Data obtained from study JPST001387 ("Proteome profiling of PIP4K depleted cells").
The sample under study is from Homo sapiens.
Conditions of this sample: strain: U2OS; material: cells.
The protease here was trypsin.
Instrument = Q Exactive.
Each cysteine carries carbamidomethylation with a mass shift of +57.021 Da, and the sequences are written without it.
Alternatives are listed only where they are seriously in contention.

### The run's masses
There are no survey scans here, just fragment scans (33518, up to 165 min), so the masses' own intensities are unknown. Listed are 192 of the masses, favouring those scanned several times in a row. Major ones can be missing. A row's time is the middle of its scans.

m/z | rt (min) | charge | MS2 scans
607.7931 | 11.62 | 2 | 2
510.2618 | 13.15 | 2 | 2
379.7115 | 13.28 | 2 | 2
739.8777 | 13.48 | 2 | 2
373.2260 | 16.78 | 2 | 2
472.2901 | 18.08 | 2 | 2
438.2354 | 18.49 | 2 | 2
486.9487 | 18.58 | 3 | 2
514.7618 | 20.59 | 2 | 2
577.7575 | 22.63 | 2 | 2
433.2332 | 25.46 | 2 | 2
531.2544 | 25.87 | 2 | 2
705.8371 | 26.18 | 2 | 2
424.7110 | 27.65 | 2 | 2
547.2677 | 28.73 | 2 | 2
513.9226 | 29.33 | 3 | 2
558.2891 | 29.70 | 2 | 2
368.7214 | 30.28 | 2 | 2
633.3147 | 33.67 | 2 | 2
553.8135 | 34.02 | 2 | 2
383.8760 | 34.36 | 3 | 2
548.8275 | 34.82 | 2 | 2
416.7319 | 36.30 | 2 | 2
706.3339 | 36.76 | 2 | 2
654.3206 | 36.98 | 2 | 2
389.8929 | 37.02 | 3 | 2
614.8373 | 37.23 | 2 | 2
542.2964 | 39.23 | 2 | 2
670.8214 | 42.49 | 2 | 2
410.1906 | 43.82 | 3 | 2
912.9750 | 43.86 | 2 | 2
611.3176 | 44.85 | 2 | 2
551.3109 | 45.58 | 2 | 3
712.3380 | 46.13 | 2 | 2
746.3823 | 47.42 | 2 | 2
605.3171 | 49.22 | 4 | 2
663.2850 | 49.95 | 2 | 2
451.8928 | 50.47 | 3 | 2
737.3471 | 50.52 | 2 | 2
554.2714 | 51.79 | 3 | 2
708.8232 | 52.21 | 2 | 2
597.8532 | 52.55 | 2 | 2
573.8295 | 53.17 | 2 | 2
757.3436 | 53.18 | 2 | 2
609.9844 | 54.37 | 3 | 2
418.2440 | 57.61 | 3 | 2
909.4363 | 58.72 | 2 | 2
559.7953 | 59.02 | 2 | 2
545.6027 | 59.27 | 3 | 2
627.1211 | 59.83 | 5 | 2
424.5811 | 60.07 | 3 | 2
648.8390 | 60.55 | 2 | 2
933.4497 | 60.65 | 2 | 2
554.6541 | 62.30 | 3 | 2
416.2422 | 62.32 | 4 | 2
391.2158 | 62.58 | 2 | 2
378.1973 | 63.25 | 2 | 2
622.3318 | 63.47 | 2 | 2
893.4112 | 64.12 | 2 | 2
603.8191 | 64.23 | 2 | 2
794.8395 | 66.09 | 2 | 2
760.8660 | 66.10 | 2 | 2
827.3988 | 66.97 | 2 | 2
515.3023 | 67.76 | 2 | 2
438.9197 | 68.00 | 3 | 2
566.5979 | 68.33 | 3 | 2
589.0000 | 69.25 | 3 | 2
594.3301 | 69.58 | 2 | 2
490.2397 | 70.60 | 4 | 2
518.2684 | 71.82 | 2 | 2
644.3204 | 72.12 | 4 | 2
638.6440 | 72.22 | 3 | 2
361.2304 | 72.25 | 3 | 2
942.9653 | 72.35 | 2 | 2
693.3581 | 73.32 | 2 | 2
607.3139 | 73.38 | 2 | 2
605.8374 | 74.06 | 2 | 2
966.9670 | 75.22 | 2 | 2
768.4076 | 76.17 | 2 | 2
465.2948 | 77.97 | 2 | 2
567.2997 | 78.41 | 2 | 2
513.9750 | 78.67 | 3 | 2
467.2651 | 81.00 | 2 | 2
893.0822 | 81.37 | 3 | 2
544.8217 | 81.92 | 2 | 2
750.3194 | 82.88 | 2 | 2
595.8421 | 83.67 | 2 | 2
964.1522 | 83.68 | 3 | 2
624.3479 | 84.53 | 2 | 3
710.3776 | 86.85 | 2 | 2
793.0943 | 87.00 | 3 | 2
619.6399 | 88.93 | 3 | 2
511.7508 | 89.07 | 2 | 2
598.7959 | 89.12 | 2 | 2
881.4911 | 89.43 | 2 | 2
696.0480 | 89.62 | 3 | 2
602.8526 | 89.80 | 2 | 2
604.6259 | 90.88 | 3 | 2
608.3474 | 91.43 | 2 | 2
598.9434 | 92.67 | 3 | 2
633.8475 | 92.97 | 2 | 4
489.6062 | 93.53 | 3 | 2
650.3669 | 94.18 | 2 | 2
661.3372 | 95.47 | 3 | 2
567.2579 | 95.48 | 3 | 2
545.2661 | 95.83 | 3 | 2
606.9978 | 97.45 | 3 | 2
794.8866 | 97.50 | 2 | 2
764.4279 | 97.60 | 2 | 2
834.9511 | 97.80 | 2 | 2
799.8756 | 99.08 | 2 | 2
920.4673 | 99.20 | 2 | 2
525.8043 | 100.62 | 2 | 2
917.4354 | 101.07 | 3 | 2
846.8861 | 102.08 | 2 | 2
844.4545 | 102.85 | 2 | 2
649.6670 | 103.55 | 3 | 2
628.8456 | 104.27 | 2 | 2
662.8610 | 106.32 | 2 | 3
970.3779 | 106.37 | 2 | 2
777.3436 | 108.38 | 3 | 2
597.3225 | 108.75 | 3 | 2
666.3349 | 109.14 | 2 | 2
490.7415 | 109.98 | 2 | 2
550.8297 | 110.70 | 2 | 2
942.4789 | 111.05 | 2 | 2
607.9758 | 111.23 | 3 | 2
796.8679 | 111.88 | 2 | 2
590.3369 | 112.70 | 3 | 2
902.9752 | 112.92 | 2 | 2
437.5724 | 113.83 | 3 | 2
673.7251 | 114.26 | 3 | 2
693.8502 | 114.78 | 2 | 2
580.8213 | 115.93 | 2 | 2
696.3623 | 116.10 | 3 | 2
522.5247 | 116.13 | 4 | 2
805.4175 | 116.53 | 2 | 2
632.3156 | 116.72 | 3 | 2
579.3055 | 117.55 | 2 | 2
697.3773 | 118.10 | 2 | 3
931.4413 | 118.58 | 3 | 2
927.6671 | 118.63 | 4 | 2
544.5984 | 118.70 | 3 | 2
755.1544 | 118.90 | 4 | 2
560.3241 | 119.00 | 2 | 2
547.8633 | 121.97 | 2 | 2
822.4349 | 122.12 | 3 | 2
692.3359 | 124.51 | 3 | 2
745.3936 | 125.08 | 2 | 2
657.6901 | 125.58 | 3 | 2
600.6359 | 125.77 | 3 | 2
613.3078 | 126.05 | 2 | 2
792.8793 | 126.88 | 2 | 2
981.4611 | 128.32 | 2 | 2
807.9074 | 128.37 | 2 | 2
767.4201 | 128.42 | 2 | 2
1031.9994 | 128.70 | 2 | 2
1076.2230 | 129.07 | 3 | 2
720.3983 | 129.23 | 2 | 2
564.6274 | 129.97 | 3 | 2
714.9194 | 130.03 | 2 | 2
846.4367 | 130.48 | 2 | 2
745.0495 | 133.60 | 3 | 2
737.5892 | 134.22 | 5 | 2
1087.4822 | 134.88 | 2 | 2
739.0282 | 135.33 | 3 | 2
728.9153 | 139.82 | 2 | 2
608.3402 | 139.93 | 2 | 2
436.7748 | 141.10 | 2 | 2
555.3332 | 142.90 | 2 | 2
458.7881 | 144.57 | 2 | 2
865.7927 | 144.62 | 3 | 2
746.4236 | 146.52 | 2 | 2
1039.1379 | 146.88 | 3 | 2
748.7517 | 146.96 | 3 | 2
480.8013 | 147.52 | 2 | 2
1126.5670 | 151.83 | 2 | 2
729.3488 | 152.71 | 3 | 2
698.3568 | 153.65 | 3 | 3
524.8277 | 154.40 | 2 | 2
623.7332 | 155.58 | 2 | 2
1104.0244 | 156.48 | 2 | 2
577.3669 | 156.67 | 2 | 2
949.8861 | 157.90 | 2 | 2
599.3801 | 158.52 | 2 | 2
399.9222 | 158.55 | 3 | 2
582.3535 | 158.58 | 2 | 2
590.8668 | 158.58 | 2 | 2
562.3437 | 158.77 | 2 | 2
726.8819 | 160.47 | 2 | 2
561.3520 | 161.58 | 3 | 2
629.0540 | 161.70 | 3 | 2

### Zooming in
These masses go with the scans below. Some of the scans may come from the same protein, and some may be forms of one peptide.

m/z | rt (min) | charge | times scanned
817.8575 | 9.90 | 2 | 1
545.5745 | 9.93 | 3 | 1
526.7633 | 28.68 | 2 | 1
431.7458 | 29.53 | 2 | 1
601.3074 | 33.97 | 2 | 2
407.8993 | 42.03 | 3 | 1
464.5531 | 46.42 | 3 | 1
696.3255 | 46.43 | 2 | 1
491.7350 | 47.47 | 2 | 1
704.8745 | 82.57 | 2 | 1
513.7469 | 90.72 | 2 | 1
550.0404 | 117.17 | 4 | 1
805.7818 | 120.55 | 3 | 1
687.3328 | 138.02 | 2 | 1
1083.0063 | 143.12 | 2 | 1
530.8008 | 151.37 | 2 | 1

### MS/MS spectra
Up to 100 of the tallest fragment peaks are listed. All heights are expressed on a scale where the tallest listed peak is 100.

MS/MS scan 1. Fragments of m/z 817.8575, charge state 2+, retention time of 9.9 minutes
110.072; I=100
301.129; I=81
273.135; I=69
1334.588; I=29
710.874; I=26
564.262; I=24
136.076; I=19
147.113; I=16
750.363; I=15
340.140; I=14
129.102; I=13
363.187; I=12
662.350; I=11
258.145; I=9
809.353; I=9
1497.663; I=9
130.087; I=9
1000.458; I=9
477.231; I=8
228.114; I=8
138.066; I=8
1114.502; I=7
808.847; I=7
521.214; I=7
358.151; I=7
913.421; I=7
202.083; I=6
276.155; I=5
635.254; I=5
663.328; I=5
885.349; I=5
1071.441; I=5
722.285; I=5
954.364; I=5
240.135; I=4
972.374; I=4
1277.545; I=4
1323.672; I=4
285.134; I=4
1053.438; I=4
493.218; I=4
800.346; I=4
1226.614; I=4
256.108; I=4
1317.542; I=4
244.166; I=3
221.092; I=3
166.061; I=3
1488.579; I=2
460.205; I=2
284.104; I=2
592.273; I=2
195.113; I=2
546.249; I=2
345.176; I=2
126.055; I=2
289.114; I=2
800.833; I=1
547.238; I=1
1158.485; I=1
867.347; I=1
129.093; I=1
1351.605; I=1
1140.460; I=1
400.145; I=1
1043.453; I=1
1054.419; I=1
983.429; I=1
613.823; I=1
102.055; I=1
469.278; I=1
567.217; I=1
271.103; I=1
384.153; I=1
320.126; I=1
Peaks accounted for:
147.113: y1 +K
276.155: y2 +E
363.187: y3 +S
477.231: y4 +N
564.262: y5 +S
663.328: y6 +V
750.363: y7 +S
913.421: y8 +Y
1000.458: y9 +S
1114.502: y10 +N
1334.588: y12 +GY
1497.663: y13 +Y
301.129: b2 +HY
358.151: b3 +G
521.214: b4 +Y
635.254: b5 +N
722.285: b6 +S
885.349: b7 +Y
972.374: b8 +S
1071.441: b9 +V
1158.485: b10 +S
129.102: y1-H2O
130.087: y1-NH3
258.145: y2-H2O
345.176: y3-H2O
460.205: y4-NH3
546.249: y5-H2O
547.238: y5-NH3
983.429: y9-NH3
340.140: b3-H2O
867.347: b7-H2O
954.364: b8-H2O
1053.438: b9-H2O
1054.419: b9-NH3
1140.460: b10-H2O
273.135: a2
493.218: a4
1043.453: a9
808.847: precursor-H2O^2
809.353: precursor-NH3^2
202.083: NS internal
221.092: YG internal
271.103: SNS-H2O internal
289.114: SNS internal
384.153: YGY internal
102.055: Imm-E
110.072: Imm-H
136.076: Imm-Y
Putative peptide: HYGYNSYSVSNSEK
Estimated probability: 0.99
Other contenders: -

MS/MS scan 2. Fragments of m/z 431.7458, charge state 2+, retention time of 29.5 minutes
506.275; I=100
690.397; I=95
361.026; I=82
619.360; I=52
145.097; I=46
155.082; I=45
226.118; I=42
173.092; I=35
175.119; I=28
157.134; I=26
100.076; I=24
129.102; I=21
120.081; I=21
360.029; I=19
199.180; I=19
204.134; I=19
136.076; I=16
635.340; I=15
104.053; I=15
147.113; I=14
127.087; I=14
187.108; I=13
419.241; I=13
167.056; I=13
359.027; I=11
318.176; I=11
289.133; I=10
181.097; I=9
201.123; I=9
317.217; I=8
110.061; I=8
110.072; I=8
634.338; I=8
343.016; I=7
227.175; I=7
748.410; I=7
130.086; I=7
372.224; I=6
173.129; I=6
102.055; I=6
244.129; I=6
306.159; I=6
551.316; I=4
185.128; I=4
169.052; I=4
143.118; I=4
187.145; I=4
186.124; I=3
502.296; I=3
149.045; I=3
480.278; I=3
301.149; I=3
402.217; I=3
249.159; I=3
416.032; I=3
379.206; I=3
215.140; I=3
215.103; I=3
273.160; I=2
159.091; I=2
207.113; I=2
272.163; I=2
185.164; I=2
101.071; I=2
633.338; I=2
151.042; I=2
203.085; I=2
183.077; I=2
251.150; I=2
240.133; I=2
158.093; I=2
Peaks accounted for:
175.119: y1 +R
306.159: y2 +M
419.241: y3 +L
506.275: y4 +S
619.360: y5 +I
690.397: y6 +A
173.092: b2 +AT
244.129: b3 +A
158.093: y1-NH3
289.133: y2-NH3
402.217: y3-NH3
155.082: b2-H2O
226.118: b3-H2O
145.097: a2
157.134: AI-CO internal
173.129: IS-CO internal
185.128: AI internal
201.123: IS internal
272.163: AIS internal
104.053: Imm-M
Putative peptide: ATAISLMR
Estimated probability: 0.99
Other contenders: -

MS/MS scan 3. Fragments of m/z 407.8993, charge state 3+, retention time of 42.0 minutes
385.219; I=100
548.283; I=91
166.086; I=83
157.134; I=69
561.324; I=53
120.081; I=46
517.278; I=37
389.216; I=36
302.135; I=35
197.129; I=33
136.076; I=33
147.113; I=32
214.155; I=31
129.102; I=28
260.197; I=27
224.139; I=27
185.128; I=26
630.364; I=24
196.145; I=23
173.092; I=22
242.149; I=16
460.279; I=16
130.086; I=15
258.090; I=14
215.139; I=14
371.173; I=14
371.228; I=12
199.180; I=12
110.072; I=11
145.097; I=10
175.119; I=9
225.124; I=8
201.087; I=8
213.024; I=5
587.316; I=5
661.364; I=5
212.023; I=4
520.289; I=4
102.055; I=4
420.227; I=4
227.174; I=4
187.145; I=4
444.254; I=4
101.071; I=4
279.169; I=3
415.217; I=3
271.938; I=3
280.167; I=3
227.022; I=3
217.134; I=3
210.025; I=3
Peaks accounted for:
147.113: y1 +K
260.197: y2 +I
460.279: y4 +AE
561.324: y5 +T
385.219: b3 +RLD
548.283: b4 +Y
661.364: b5 +I
129.102: y1-H2O
130.086: y1-NH3
371.228: y3-H2O
520.289: a4
302.135: TAE internal
415.217: ITAE internal
102.055: Imm-E
136.076: Imm-Y
Putative peptide: RLDYITAEIK
Estimated probability: 0.99
Other contenders: -

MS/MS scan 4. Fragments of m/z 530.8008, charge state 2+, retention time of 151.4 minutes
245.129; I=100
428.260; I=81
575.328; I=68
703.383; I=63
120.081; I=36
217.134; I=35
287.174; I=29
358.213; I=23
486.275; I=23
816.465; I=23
Peaks accounted for:
703.383: y6
816.465: y7 +L
245.129: b2 +ML
358.213: b3 +L
217.134: a2
Putative peptide: MLLGQKSQR
Estimated probability: 0.90
Other contenders: -

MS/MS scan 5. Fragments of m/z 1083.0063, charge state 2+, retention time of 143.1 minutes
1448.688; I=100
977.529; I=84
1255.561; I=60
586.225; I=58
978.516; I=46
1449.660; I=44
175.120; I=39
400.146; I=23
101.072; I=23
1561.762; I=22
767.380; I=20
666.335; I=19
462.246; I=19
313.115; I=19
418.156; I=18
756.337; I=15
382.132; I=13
Peaks accounted for:
175.120: y1 +R
462.246: y3 +TW
666.335: y5 +GF
767.380: y6 +T
977.529: y8 +PL
1448.688: y13
1561.762: y14 +I
418.156: b4
313.115: b3-H2O
400.146: b4-H2O
586.225: b5-H2O
756.337: b7-H2O
101.072: Imm-Q
Putative peptide: DSQSWIGGNNEPLTGFTWR
Estimated probability: 0.90
Other contenders: -

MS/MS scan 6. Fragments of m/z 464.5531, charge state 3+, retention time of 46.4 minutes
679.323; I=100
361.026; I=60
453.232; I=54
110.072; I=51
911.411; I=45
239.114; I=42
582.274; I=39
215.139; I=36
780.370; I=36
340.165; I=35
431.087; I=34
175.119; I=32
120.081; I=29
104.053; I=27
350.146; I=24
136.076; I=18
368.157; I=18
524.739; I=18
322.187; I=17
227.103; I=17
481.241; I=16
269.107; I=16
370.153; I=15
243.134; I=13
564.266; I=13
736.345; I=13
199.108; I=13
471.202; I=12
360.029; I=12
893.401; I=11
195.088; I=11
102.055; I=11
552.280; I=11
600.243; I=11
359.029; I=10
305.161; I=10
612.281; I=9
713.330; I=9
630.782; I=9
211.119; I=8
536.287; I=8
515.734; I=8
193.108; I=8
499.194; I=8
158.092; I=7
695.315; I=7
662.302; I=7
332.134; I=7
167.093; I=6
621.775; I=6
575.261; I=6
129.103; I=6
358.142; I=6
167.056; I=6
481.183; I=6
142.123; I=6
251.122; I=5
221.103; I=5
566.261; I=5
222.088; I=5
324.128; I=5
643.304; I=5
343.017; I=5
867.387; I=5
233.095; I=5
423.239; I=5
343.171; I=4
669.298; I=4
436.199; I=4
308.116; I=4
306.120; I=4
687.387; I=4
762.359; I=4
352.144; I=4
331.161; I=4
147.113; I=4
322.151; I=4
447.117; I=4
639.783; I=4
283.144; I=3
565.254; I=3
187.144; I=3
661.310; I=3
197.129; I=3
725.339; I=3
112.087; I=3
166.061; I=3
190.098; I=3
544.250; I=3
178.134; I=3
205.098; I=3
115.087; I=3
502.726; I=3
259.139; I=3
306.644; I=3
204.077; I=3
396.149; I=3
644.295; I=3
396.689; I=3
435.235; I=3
Peaks accounted for:
175.119: y1 +R
322.187: y2 +F
453.232: y3 +M
582.274: y4 +E
679.323: y5 +P
340.165: y5^2
780.370: y6 +T
911.411: y7 +M
524.739: y8^2 +H
575.261: y9^2 +T
639.783: y10^2 +E
243.134: b2 +LE
481.241: b4 +TH
612.281: b5 +M
306.644: b5^2
713.330: b6 +T
158.092: y1-NH3
305.161: y2-NH3
436.199: y3-NH3
564.266: y4-H2O
661.310: y5-H2O
662.302: y5-NH3
331.161: y5-H2O^2
762.359: y6-H2O
893.401: y7-H2O
515.734: y8-H2O^2
566.261: y9-H2O^2
630.782: y10-H2O^2
695.315: b6-H2O
396.689: b7-H2O^2
215.139: a2
199.108: TP internal
205.098: MT-CO internal
211.119: TH-CO internal
221.103: TH-H2O internal
227.103: PE internal
233.095: MT internal
239.114: TH internal
269.107: HM internal
350.146: ETH-H2O internal
352.144: THM-H2O internal
358.142: PEM internal
368.157: ETH internal
370.153: THM internal
471.202: THMT internal
499.194: ETHM internal
102.055: Imm-E
104.053: Imm-M
110.072: Imm-H
112.087: Imm-R-NH3
120.081: Imm-F
Putative peptide: LETHMTPEMFR
Estimated probability: 0.99
Other contenders: -

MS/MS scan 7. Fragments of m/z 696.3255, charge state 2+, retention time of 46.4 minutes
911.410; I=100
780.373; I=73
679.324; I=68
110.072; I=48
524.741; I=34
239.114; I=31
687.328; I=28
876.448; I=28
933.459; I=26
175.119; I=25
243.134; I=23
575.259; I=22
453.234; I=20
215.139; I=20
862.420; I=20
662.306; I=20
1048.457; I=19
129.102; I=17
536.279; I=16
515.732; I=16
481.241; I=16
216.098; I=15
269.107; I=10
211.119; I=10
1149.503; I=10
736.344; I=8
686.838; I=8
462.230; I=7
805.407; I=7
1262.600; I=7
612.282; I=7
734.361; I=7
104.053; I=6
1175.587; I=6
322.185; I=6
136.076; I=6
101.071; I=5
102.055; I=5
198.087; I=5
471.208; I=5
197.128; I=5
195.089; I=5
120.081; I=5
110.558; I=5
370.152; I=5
Same neutral mass as scan 6, in a different charge state and at about the same time. The peaks in common include that scan's y1, y2, y3, y5, y6, y7, y8^2 and y9^2.
Peaks accounted for:
175.119: y1 +R
322.185: y2 +F
453.234: y3 +M
679.324: y5 +PE
780.373: y6 +T
911.410: y7 +M
1048.457: y8 +H
524.741: y8^2
1149.503: y9 +T
575.259: y9^2
243.134: b2 +LE
481.241: b4 +TH
612.282: b5 +M
662.306: y5-NH3
515.732: y8-H2O^2
215.139: a2
687.328: precursor-H2O^2
211.119: TH-CO internal
239.114: TH internal
269.107: HM internal
370.152: THM internal
102.055: Imm-E
104.053: Imm-M
110.072: Imm-H
120.081: Imm-F
Putative peptide: LETHMTPEMFR
Estimated probability: 0.99
Other contenders: -

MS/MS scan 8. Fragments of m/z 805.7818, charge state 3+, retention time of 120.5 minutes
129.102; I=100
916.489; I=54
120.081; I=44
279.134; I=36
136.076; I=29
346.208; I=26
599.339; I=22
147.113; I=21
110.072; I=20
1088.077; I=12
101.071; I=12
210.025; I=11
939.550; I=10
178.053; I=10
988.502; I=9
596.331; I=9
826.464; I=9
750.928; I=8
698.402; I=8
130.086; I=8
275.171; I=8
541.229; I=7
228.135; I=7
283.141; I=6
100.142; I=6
Peaks accounted for:
147.113: y1 +K
275.171: y2 +Q
346.208: y3 +A
916.489: y8
596.331: y10^2 +KF
599.339: b5
698.402: b6 +V
826.464: b7 +Q
939.550: b8 +I
129.102: y1-H2O
130.086: y1-NH3
228.135: VQ internal
101.071: Imm-Q
120.081: Imm-F
Putative peptide: KLEEVVQILGDKFPCTLVAQK
Estimated probability: 0.90
Other contenders: -

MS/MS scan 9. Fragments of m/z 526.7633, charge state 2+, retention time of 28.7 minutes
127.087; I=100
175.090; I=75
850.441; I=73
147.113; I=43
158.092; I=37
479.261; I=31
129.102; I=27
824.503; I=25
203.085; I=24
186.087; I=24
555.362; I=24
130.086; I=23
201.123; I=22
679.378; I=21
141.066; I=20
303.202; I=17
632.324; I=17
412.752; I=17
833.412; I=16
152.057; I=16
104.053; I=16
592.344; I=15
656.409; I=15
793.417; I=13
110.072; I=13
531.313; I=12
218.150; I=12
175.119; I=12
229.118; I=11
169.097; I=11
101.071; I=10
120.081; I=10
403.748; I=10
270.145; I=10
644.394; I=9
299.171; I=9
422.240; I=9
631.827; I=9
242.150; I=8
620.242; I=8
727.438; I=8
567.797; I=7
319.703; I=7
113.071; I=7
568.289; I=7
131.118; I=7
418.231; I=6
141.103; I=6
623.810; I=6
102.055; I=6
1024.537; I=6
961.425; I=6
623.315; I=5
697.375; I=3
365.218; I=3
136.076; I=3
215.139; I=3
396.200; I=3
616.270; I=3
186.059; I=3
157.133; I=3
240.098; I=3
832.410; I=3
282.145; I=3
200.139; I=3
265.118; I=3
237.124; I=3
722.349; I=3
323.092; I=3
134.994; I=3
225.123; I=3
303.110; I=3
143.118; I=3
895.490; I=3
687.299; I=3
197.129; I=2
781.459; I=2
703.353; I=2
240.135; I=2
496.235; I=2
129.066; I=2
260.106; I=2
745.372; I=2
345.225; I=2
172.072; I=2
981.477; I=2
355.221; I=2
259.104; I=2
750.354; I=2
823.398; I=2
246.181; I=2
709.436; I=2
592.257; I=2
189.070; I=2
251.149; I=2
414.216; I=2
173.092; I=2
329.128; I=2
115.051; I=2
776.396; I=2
Peaks accounted for:
147.113: y1 +K
218.150: y2 +A
365.218: y3 +F
422.240: y4 +G
479.261: y5 +G
240.135: y5^2
592.344: y6 +L
679.378: y7 +S
793.417: y8 +N
850.441: y9 +G
981.477: y10 +M
203.085: b2 +AM
260.106: b3 +G
129.102: y1-H2O
130.086: y1-NH3
200.139: y2-H2O
201.123: y2-NH3
776.396: y8-NH3
833.412: y9-NH3
175.090: a2
259.104: GNS internal
303.110: MGN internal
104.053: Imm-M
120.081: Imm-F
Putative peptide: AMGNSLGGFAK
Estimated probability: 0.99
Other contenders: -

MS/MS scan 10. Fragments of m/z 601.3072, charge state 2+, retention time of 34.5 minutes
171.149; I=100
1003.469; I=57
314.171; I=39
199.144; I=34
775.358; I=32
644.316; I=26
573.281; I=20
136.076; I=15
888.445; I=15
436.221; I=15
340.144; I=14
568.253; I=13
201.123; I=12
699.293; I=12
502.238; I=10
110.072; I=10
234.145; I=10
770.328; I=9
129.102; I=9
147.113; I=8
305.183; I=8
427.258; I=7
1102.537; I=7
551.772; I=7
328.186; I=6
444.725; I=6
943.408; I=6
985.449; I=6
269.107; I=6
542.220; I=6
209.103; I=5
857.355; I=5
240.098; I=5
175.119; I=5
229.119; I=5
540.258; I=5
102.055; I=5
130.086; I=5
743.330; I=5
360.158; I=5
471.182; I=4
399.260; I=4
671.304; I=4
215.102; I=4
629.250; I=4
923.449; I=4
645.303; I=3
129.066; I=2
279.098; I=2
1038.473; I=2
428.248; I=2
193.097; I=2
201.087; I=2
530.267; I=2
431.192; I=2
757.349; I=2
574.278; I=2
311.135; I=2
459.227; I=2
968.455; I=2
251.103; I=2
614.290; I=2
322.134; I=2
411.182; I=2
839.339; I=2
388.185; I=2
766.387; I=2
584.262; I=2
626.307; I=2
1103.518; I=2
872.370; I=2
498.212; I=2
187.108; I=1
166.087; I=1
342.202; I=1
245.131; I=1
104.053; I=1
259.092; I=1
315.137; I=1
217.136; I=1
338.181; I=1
Peaks accounted for:
147.113: y1 +K
234.145: y2 +S
305.183: y3 +A
436.221: y4 +M
573.281: y5 +H
644.316: y6 +A
775.358: y7 +M
388.185: y7^2
888.445: y8 +L
444.725: y8^2
1003.469: y9 +D
502.238: y9^2
1102.537: y10 +V
551.772: y10^2
199.144: b2 +VV
314.171: b3 +D
427.258: b4 +L
766.387: b7 +MAH
129.102: y1-H2O
130.086: y1-NH3
626.307: y6-H2O
757.349: y7-H2O
171.149: a2
399.260: a4
187.108: VD-CO internal
201.123: DL-CO internal
209.103: AH internal
215.102: VD internal
217.136: LM-CO internal
229.119: DL internal
245.131: LM internal
269.107: HM internal
328.186: VDL internal
340.144: MAH internal
360.158: DLM internal
411.182: AHMA internal
431.192: DLMA internal
459.227: VDLM internal
471.182: MAHM internal
104.053: Imm-M
110.072: Imm-H
Putative peptide: VVDLMAHMASK
Estimated probability: 0.99
Other contenders: -

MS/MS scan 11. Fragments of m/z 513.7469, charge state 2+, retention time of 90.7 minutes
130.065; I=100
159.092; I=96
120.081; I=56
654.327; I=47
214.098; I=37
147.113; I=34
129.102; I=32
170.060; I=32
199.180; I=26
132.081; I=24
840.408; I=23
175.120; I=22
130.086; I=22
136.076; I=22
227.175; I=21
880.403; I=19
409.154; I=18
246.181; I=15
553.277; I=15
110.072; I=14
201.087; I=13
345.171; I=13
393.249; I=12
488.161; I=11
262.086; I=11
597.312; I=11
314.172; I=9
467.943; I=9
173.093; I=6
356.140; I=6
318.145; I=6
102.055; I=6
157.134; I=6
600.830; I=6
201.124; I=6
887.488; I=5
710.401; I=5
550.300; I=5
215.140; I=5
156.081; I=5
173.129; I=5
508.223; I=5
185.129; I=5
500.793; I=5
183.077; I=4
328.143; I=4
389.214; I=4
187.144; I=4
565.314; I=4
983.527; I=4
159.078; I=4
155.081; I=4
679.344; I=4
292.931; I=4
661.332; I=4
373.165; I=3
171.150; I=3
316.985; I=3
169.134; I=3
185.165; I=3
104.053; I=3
Peaks accounted for:
147.113: y1 +K
246.181: y2 +V
393.249: y3 +F
553.277: y4 +C
654.327: y5 +T
840.408: y6 +W
373.165: b2 +WW
129.102: y1-H2O
130.086: y1-NH3
345.171: a2
409.154: TCF internal
508.223: TCFV internal
120.081: Imm-F
159.092: Imm-W
Putative peptide: WWTCFVK
Estimated probability: 0.99
Other contenders: -

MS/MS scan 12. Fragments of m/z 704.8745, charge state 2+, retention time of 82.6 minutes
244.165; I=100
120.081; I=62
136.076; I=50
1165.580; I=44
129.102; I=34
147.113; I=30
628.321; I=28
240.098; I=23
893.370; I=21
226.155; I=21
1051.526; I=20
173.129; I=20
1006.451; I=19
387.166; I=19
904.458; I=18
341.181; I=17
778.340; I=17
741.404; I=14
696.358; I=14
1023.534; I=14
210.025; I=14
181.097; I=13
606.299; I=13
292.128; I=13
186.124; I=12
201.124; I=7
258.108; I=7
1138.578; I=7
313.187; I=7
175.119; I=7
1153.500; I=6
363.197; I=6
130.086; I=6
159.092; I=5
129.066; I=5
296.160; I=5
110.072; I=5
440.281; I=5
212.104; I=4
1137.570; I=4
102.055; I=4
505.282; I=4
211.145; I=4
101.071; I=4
Peaks accounted for:
147.113: y1 +K
244.165: y2 +P
505.282: y4 +FN
628.321: b5
741.404: b6 +I
1051.526: b8 +YF
1165.580: b9 +N
129.102: y1-H2O
130.086: y1-NH3
226.155: y2-H2O
341.181: y3-NH3
1023.534: a8
696.358: precursor-NH3^2
212.104: NP internal
120.081: Imm-F
136.076: Imm-Y
159.092: Imm-W
Putative peptide: RLWGDIYFNPK
Estimated probability: 0.99
Other contenders: -

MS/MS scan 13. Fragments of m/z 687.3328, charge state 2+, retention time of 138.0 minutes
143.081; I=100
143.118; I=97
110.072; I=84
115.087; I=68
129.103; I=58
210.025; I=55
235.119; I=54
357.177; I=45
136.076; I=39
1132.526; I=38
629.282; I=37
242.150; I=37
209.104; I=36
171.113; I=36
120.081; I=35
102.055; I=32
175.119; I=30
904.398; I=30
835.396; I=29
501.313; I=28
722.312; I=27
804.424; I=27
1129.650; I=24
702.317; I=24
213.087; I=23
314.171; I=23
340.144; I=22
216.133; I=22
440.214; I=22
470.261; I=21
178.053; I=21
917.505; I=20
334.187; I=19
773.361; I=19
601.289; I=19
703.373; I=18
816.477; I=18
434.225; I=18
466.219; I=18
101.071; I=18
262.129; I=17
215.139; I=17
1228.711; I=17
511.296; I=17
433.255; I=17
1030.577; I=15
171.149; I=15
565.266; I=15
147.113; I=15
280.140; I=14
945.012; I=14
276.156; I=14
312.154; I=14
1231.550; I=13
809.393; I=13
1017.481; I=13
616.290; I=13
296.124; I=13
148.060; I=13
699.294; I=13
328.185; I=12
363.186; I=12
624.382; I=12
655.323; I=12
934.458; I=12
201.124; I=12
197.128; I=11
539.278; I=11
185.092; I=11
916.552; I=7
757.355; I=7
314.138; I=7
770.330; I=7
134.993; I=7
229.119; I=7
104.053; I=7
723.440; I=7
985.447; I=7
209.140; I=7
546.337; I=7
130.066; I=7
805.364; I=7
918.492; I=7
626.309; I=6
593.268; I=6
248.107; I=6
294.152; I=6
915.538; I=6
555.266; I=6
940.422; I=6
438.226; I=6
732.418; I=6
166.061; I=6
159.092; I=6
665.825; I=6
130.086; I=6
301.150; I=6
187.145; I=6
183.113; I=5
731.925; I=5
Peaks accounted for:
148.060: y1 +E
276.156: y2 +K
363.186: y3 +S
434.225: y4 +A
565.266: y5 +M
702.317: y6 +H
773.361: y7 +A
904.398: y8 +M
1017.481: y9 +L
1132.526: y10 +D
616.290: y11^2 +V
143.081: b1 +(+43.01)-V
242.150: b2 +V
357.177: b3 +D
470.261: b4 +L
809.393: b7 +MAH
940.422: b8 +M
115.087: a1
328.185: VDL internal
340.144: MAH internal
102.055: Imm-E
104.053: Imm-M
110.072: Imm-H
Putative peptide: (+43.01)-VVDLMAHMASKE
Estimated probability: 0.90
Other contenders: -

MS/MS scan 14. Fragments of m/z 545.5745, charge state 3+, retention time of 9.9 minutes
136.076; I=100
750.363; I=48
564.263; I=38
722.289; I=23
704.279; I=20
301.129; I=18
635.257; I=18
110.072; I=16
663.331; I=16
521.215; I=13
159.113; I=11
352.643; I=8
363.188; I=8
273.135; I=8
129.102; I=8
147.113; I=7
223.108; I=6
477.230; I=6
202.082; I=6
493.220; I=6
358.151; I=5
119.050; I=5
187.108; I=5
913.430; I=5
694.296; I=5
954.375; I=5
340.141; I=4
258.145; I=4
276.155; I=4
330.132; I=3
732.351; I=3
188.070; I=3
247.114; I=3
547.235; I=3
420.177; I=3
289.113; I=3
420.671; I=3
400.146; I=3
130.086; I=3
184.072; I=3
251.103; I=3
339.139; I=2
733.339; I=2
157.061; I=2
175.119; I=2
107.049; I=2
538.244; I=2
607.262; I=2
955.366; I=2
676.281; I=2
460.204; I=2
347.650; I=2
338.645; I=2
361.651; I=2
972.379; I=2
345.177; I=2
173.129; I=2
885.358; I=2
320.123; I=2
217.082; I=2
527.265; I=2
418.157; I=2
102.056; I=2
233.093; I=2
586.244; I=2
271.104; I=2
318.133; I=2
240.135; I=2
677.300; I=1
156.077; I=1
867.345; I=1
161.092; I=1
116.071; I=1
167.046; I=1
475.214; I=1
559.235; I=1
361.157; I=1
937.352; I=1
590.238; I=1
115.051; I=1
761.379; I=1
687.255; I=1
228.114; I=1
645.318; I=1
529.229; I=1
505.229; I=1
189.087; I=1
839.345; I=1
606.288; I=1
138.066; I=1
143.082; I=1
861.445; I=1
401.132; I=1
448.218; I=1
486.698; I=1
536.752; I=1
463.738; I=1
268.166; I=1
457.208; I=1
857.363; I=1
The same neutral mass as scan 1, at another charge and at about the same time. Shared peaks include scan 1's y1, y2, y3, y4, y5, y6, y7 and y8.
Peaks accounted for:
147.113: y1 +K
276.155: y2 +E
363.188: y3 +S
477.230: y4 +N
564.263: y5 +S
663.331: y6 +V
750.363: y7 +S
913.430: y8 +Y
301.129: b2 +HY
358.151: b3 +G
521.215: b4 +Y
635.257: b5 +N
318.133: b5^2
722.289: b6 +S
361.651: b6^2
885.358: b7 +Y
972.379: b8 +S
486.698: b8^2
129.102: y1-H2O
130.086: y1-NH3
258.145: y2-H2O
345.177: y3-H2O
460.204: y4-NH3
547.235: y5-NH3
645.318: y6-H2O
732.351: y7-H2O
733.339: y7-NH3
340.141: b3-H2O
704.279: b6-H2O
352.643: b6-H2O^2
867.345: b7-H2O
954.375: b8-H2O
955.366: b8-NH3
273.135: a2
493.220: a4
607.262: a5
694.296: a6
857.363: a7
159.113: SV-CO internal
184.072: NS-H2O internal
187.108: SV internal
189.087: SE-CO internal
202.082: NS internal
217.082: SE internal
223.108: SY-CO internal
233.093: SY-H2O internal
251.103: SY internal
271.104: SNS-H2O internal
289.113: SNS internal
418.157: SNSE internal
102.056: Imm-E
110.072: Imm-H
136.076: Imm-Y
Putative peptide: HYGYNSYSVSNSEK
Estimated probability: 0.99
Other contenders: -

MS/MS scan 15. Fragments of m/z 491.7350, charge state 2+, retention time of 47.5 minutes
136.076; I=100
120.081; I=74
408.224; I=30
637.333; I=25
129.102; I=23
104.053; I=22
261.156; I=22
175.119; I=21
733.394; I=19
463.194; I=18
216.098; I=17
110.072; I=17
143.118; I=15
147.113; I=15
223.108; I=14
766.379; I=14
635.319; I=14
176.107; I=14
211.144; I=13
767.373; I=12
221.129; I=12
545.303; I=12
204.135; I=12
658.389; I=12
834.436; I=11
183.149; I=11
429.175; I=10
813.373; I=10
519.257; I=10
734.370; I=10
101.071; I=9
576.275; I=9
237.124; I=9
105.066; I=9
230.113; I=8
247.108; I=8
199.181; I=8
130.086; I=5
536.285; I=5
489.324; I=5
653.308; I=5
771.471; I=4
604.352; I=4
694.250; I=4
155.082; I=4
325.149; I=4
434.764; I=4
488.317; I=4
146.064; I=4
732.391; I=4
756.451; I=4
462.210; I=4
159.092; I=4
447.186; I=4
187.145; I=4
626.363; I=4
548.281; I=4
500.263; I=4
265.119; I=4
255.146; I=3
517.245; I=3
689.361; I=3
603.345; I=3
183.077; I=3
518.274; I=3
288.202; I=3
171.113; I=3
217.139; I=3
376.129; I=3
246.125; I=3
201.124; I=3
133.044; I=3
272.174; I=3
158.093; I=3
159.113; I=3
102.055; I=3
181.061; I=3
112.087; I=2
Peaks accounted for:
147.113: y1 +K
204.135: y2 +G
261.156: y3 +G
408.224: y4 +F
536.285: y5 +Q
637.333: y6 +T
183.077: b2 +(-17.03)-QA
447.186: b4 +YT
129.102: y1-H2O
130.086: y1-NH3
519.257: y5-NH3
429.175: b4-H2O
155.082: a2
101.071: Imm-Q
120.081: Imm-F
136.076: Imm-Y
Putative peptide: (-17.03)-QAYTQFGGK
Estimated probability: 0.99
Other contenders: -

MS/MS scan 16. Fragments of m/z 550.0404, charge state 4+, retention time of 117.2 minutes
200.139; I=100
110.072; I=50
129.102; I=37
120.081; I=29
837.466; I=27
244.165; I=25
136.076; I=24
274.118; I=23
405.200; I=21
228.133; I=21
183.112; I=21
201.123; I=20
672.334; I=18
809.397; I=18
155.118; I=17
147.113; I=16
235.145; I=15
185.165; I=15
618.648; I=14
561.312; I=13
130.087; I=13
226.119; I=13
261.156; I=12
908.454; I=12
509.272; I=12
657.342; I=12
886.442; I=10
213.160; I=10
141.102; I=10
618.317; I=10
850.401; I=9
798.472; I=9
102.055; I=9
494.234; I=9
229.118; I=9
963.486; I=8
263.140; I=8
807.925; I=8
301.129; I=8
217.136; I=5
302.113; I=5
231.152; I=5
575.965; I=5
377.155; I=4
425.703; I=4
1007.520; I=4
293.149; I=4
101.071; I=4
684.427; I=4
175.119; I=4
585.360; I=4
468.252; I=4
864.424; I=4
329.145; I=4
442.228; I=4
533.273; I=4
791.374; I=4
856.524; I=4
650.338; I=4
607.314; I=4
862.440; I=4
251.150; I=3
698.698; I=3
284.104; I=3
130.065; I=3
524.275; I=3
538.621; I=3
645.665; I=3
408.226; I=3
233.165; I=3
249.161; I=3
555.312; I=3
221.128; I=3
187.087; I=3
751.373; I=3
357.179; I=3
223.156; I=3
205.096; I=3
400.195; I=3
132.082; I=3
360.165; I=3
Peaks accounted for:
147.113: y1 +K
261.156: y2 +N
408.226: y3 +F
509.272: y4 +T
672.334: y5 +Y
809.397: y6 +H
405.200: y6^2
908.454: y7 +V
1007.520: y8 +V
618.317: y10^2 +DI
538.621: y13^3 +HIQ
657.342: y16^3 +VEQ
228.133: b2 +NL
129.102: y1-H2O
130.087: y1-NH3
791.374: y6-H2O
862.440: y14-H2O^2
886.442: b15-H2O^2
200.139: a2
185.165: LV-CO internal
201.123: VE-CO internal
213.160: LV internal
223.156: HI-CO internal
229.118: VE internal
251.150: HI internal
301.129: HY internal
357.179: VEQ internal
400.195: VHY internal
494.234: VEQH internal
101.071: Imm-Q
102.055: Imm-E
110.072: Imm-H
120.081: Imm-F
136.076: Imm-Y
Putative peptide: NLVEQHIQDIVVHYTFNK
Estimated probability: 0.99
Other contenders: -

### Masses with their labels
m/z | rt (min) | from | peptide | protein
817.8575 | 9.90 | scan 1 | HYGYNSYSVSNSEK | CTSB
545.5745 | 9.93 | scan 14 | HYGYNSYSVSNSEK | CTSB
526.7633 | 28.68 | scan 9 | AMGNSLGGFAK | lacZ
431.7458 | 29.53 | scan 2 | ATAISLMR | SUPT5H
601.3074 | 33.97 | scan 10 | VVDLMAHMASK | GAPDH
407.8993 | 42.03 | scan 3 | RLDYITAEIK | PFDN6
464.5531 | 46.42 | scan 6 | LETHMTPEMFR | DHX9
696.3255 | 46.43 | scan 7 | LETHMTPEMFR | DHX9
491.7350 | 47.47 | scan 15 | (-17.03)-QAYTQFGGK | PSMA4
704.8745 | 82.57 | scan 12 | RLWGDIYFNPK | EFTUD2
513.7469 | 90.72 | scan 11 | WWTCFVK | ARPC3
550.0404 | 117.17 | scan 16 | NLVEQHIQDIVVHYTFNK | RPN1
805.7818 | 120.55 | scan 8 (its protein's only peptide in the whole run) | KLEEVVQILGDKFPCTLVAQK | ITPA (rests on one peptide)
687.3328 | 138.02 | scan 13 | (+43.01)-VVDLMAHMASKE | GAPDH
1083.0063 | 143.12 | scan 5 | DSQSWIGGNNEPLTGFTWR | ATL2
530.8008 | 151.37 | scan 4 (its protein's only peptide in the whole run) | MLLGQKSQR | MAGEA8 (rests on one peptide)

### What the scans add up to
- Scans 10 and 13: 2 peptides of Glyceraldehyde-3-phosphate dehydrogenase (GAPDH, P04406). These scans cover residues 324-335 of its 335 residues.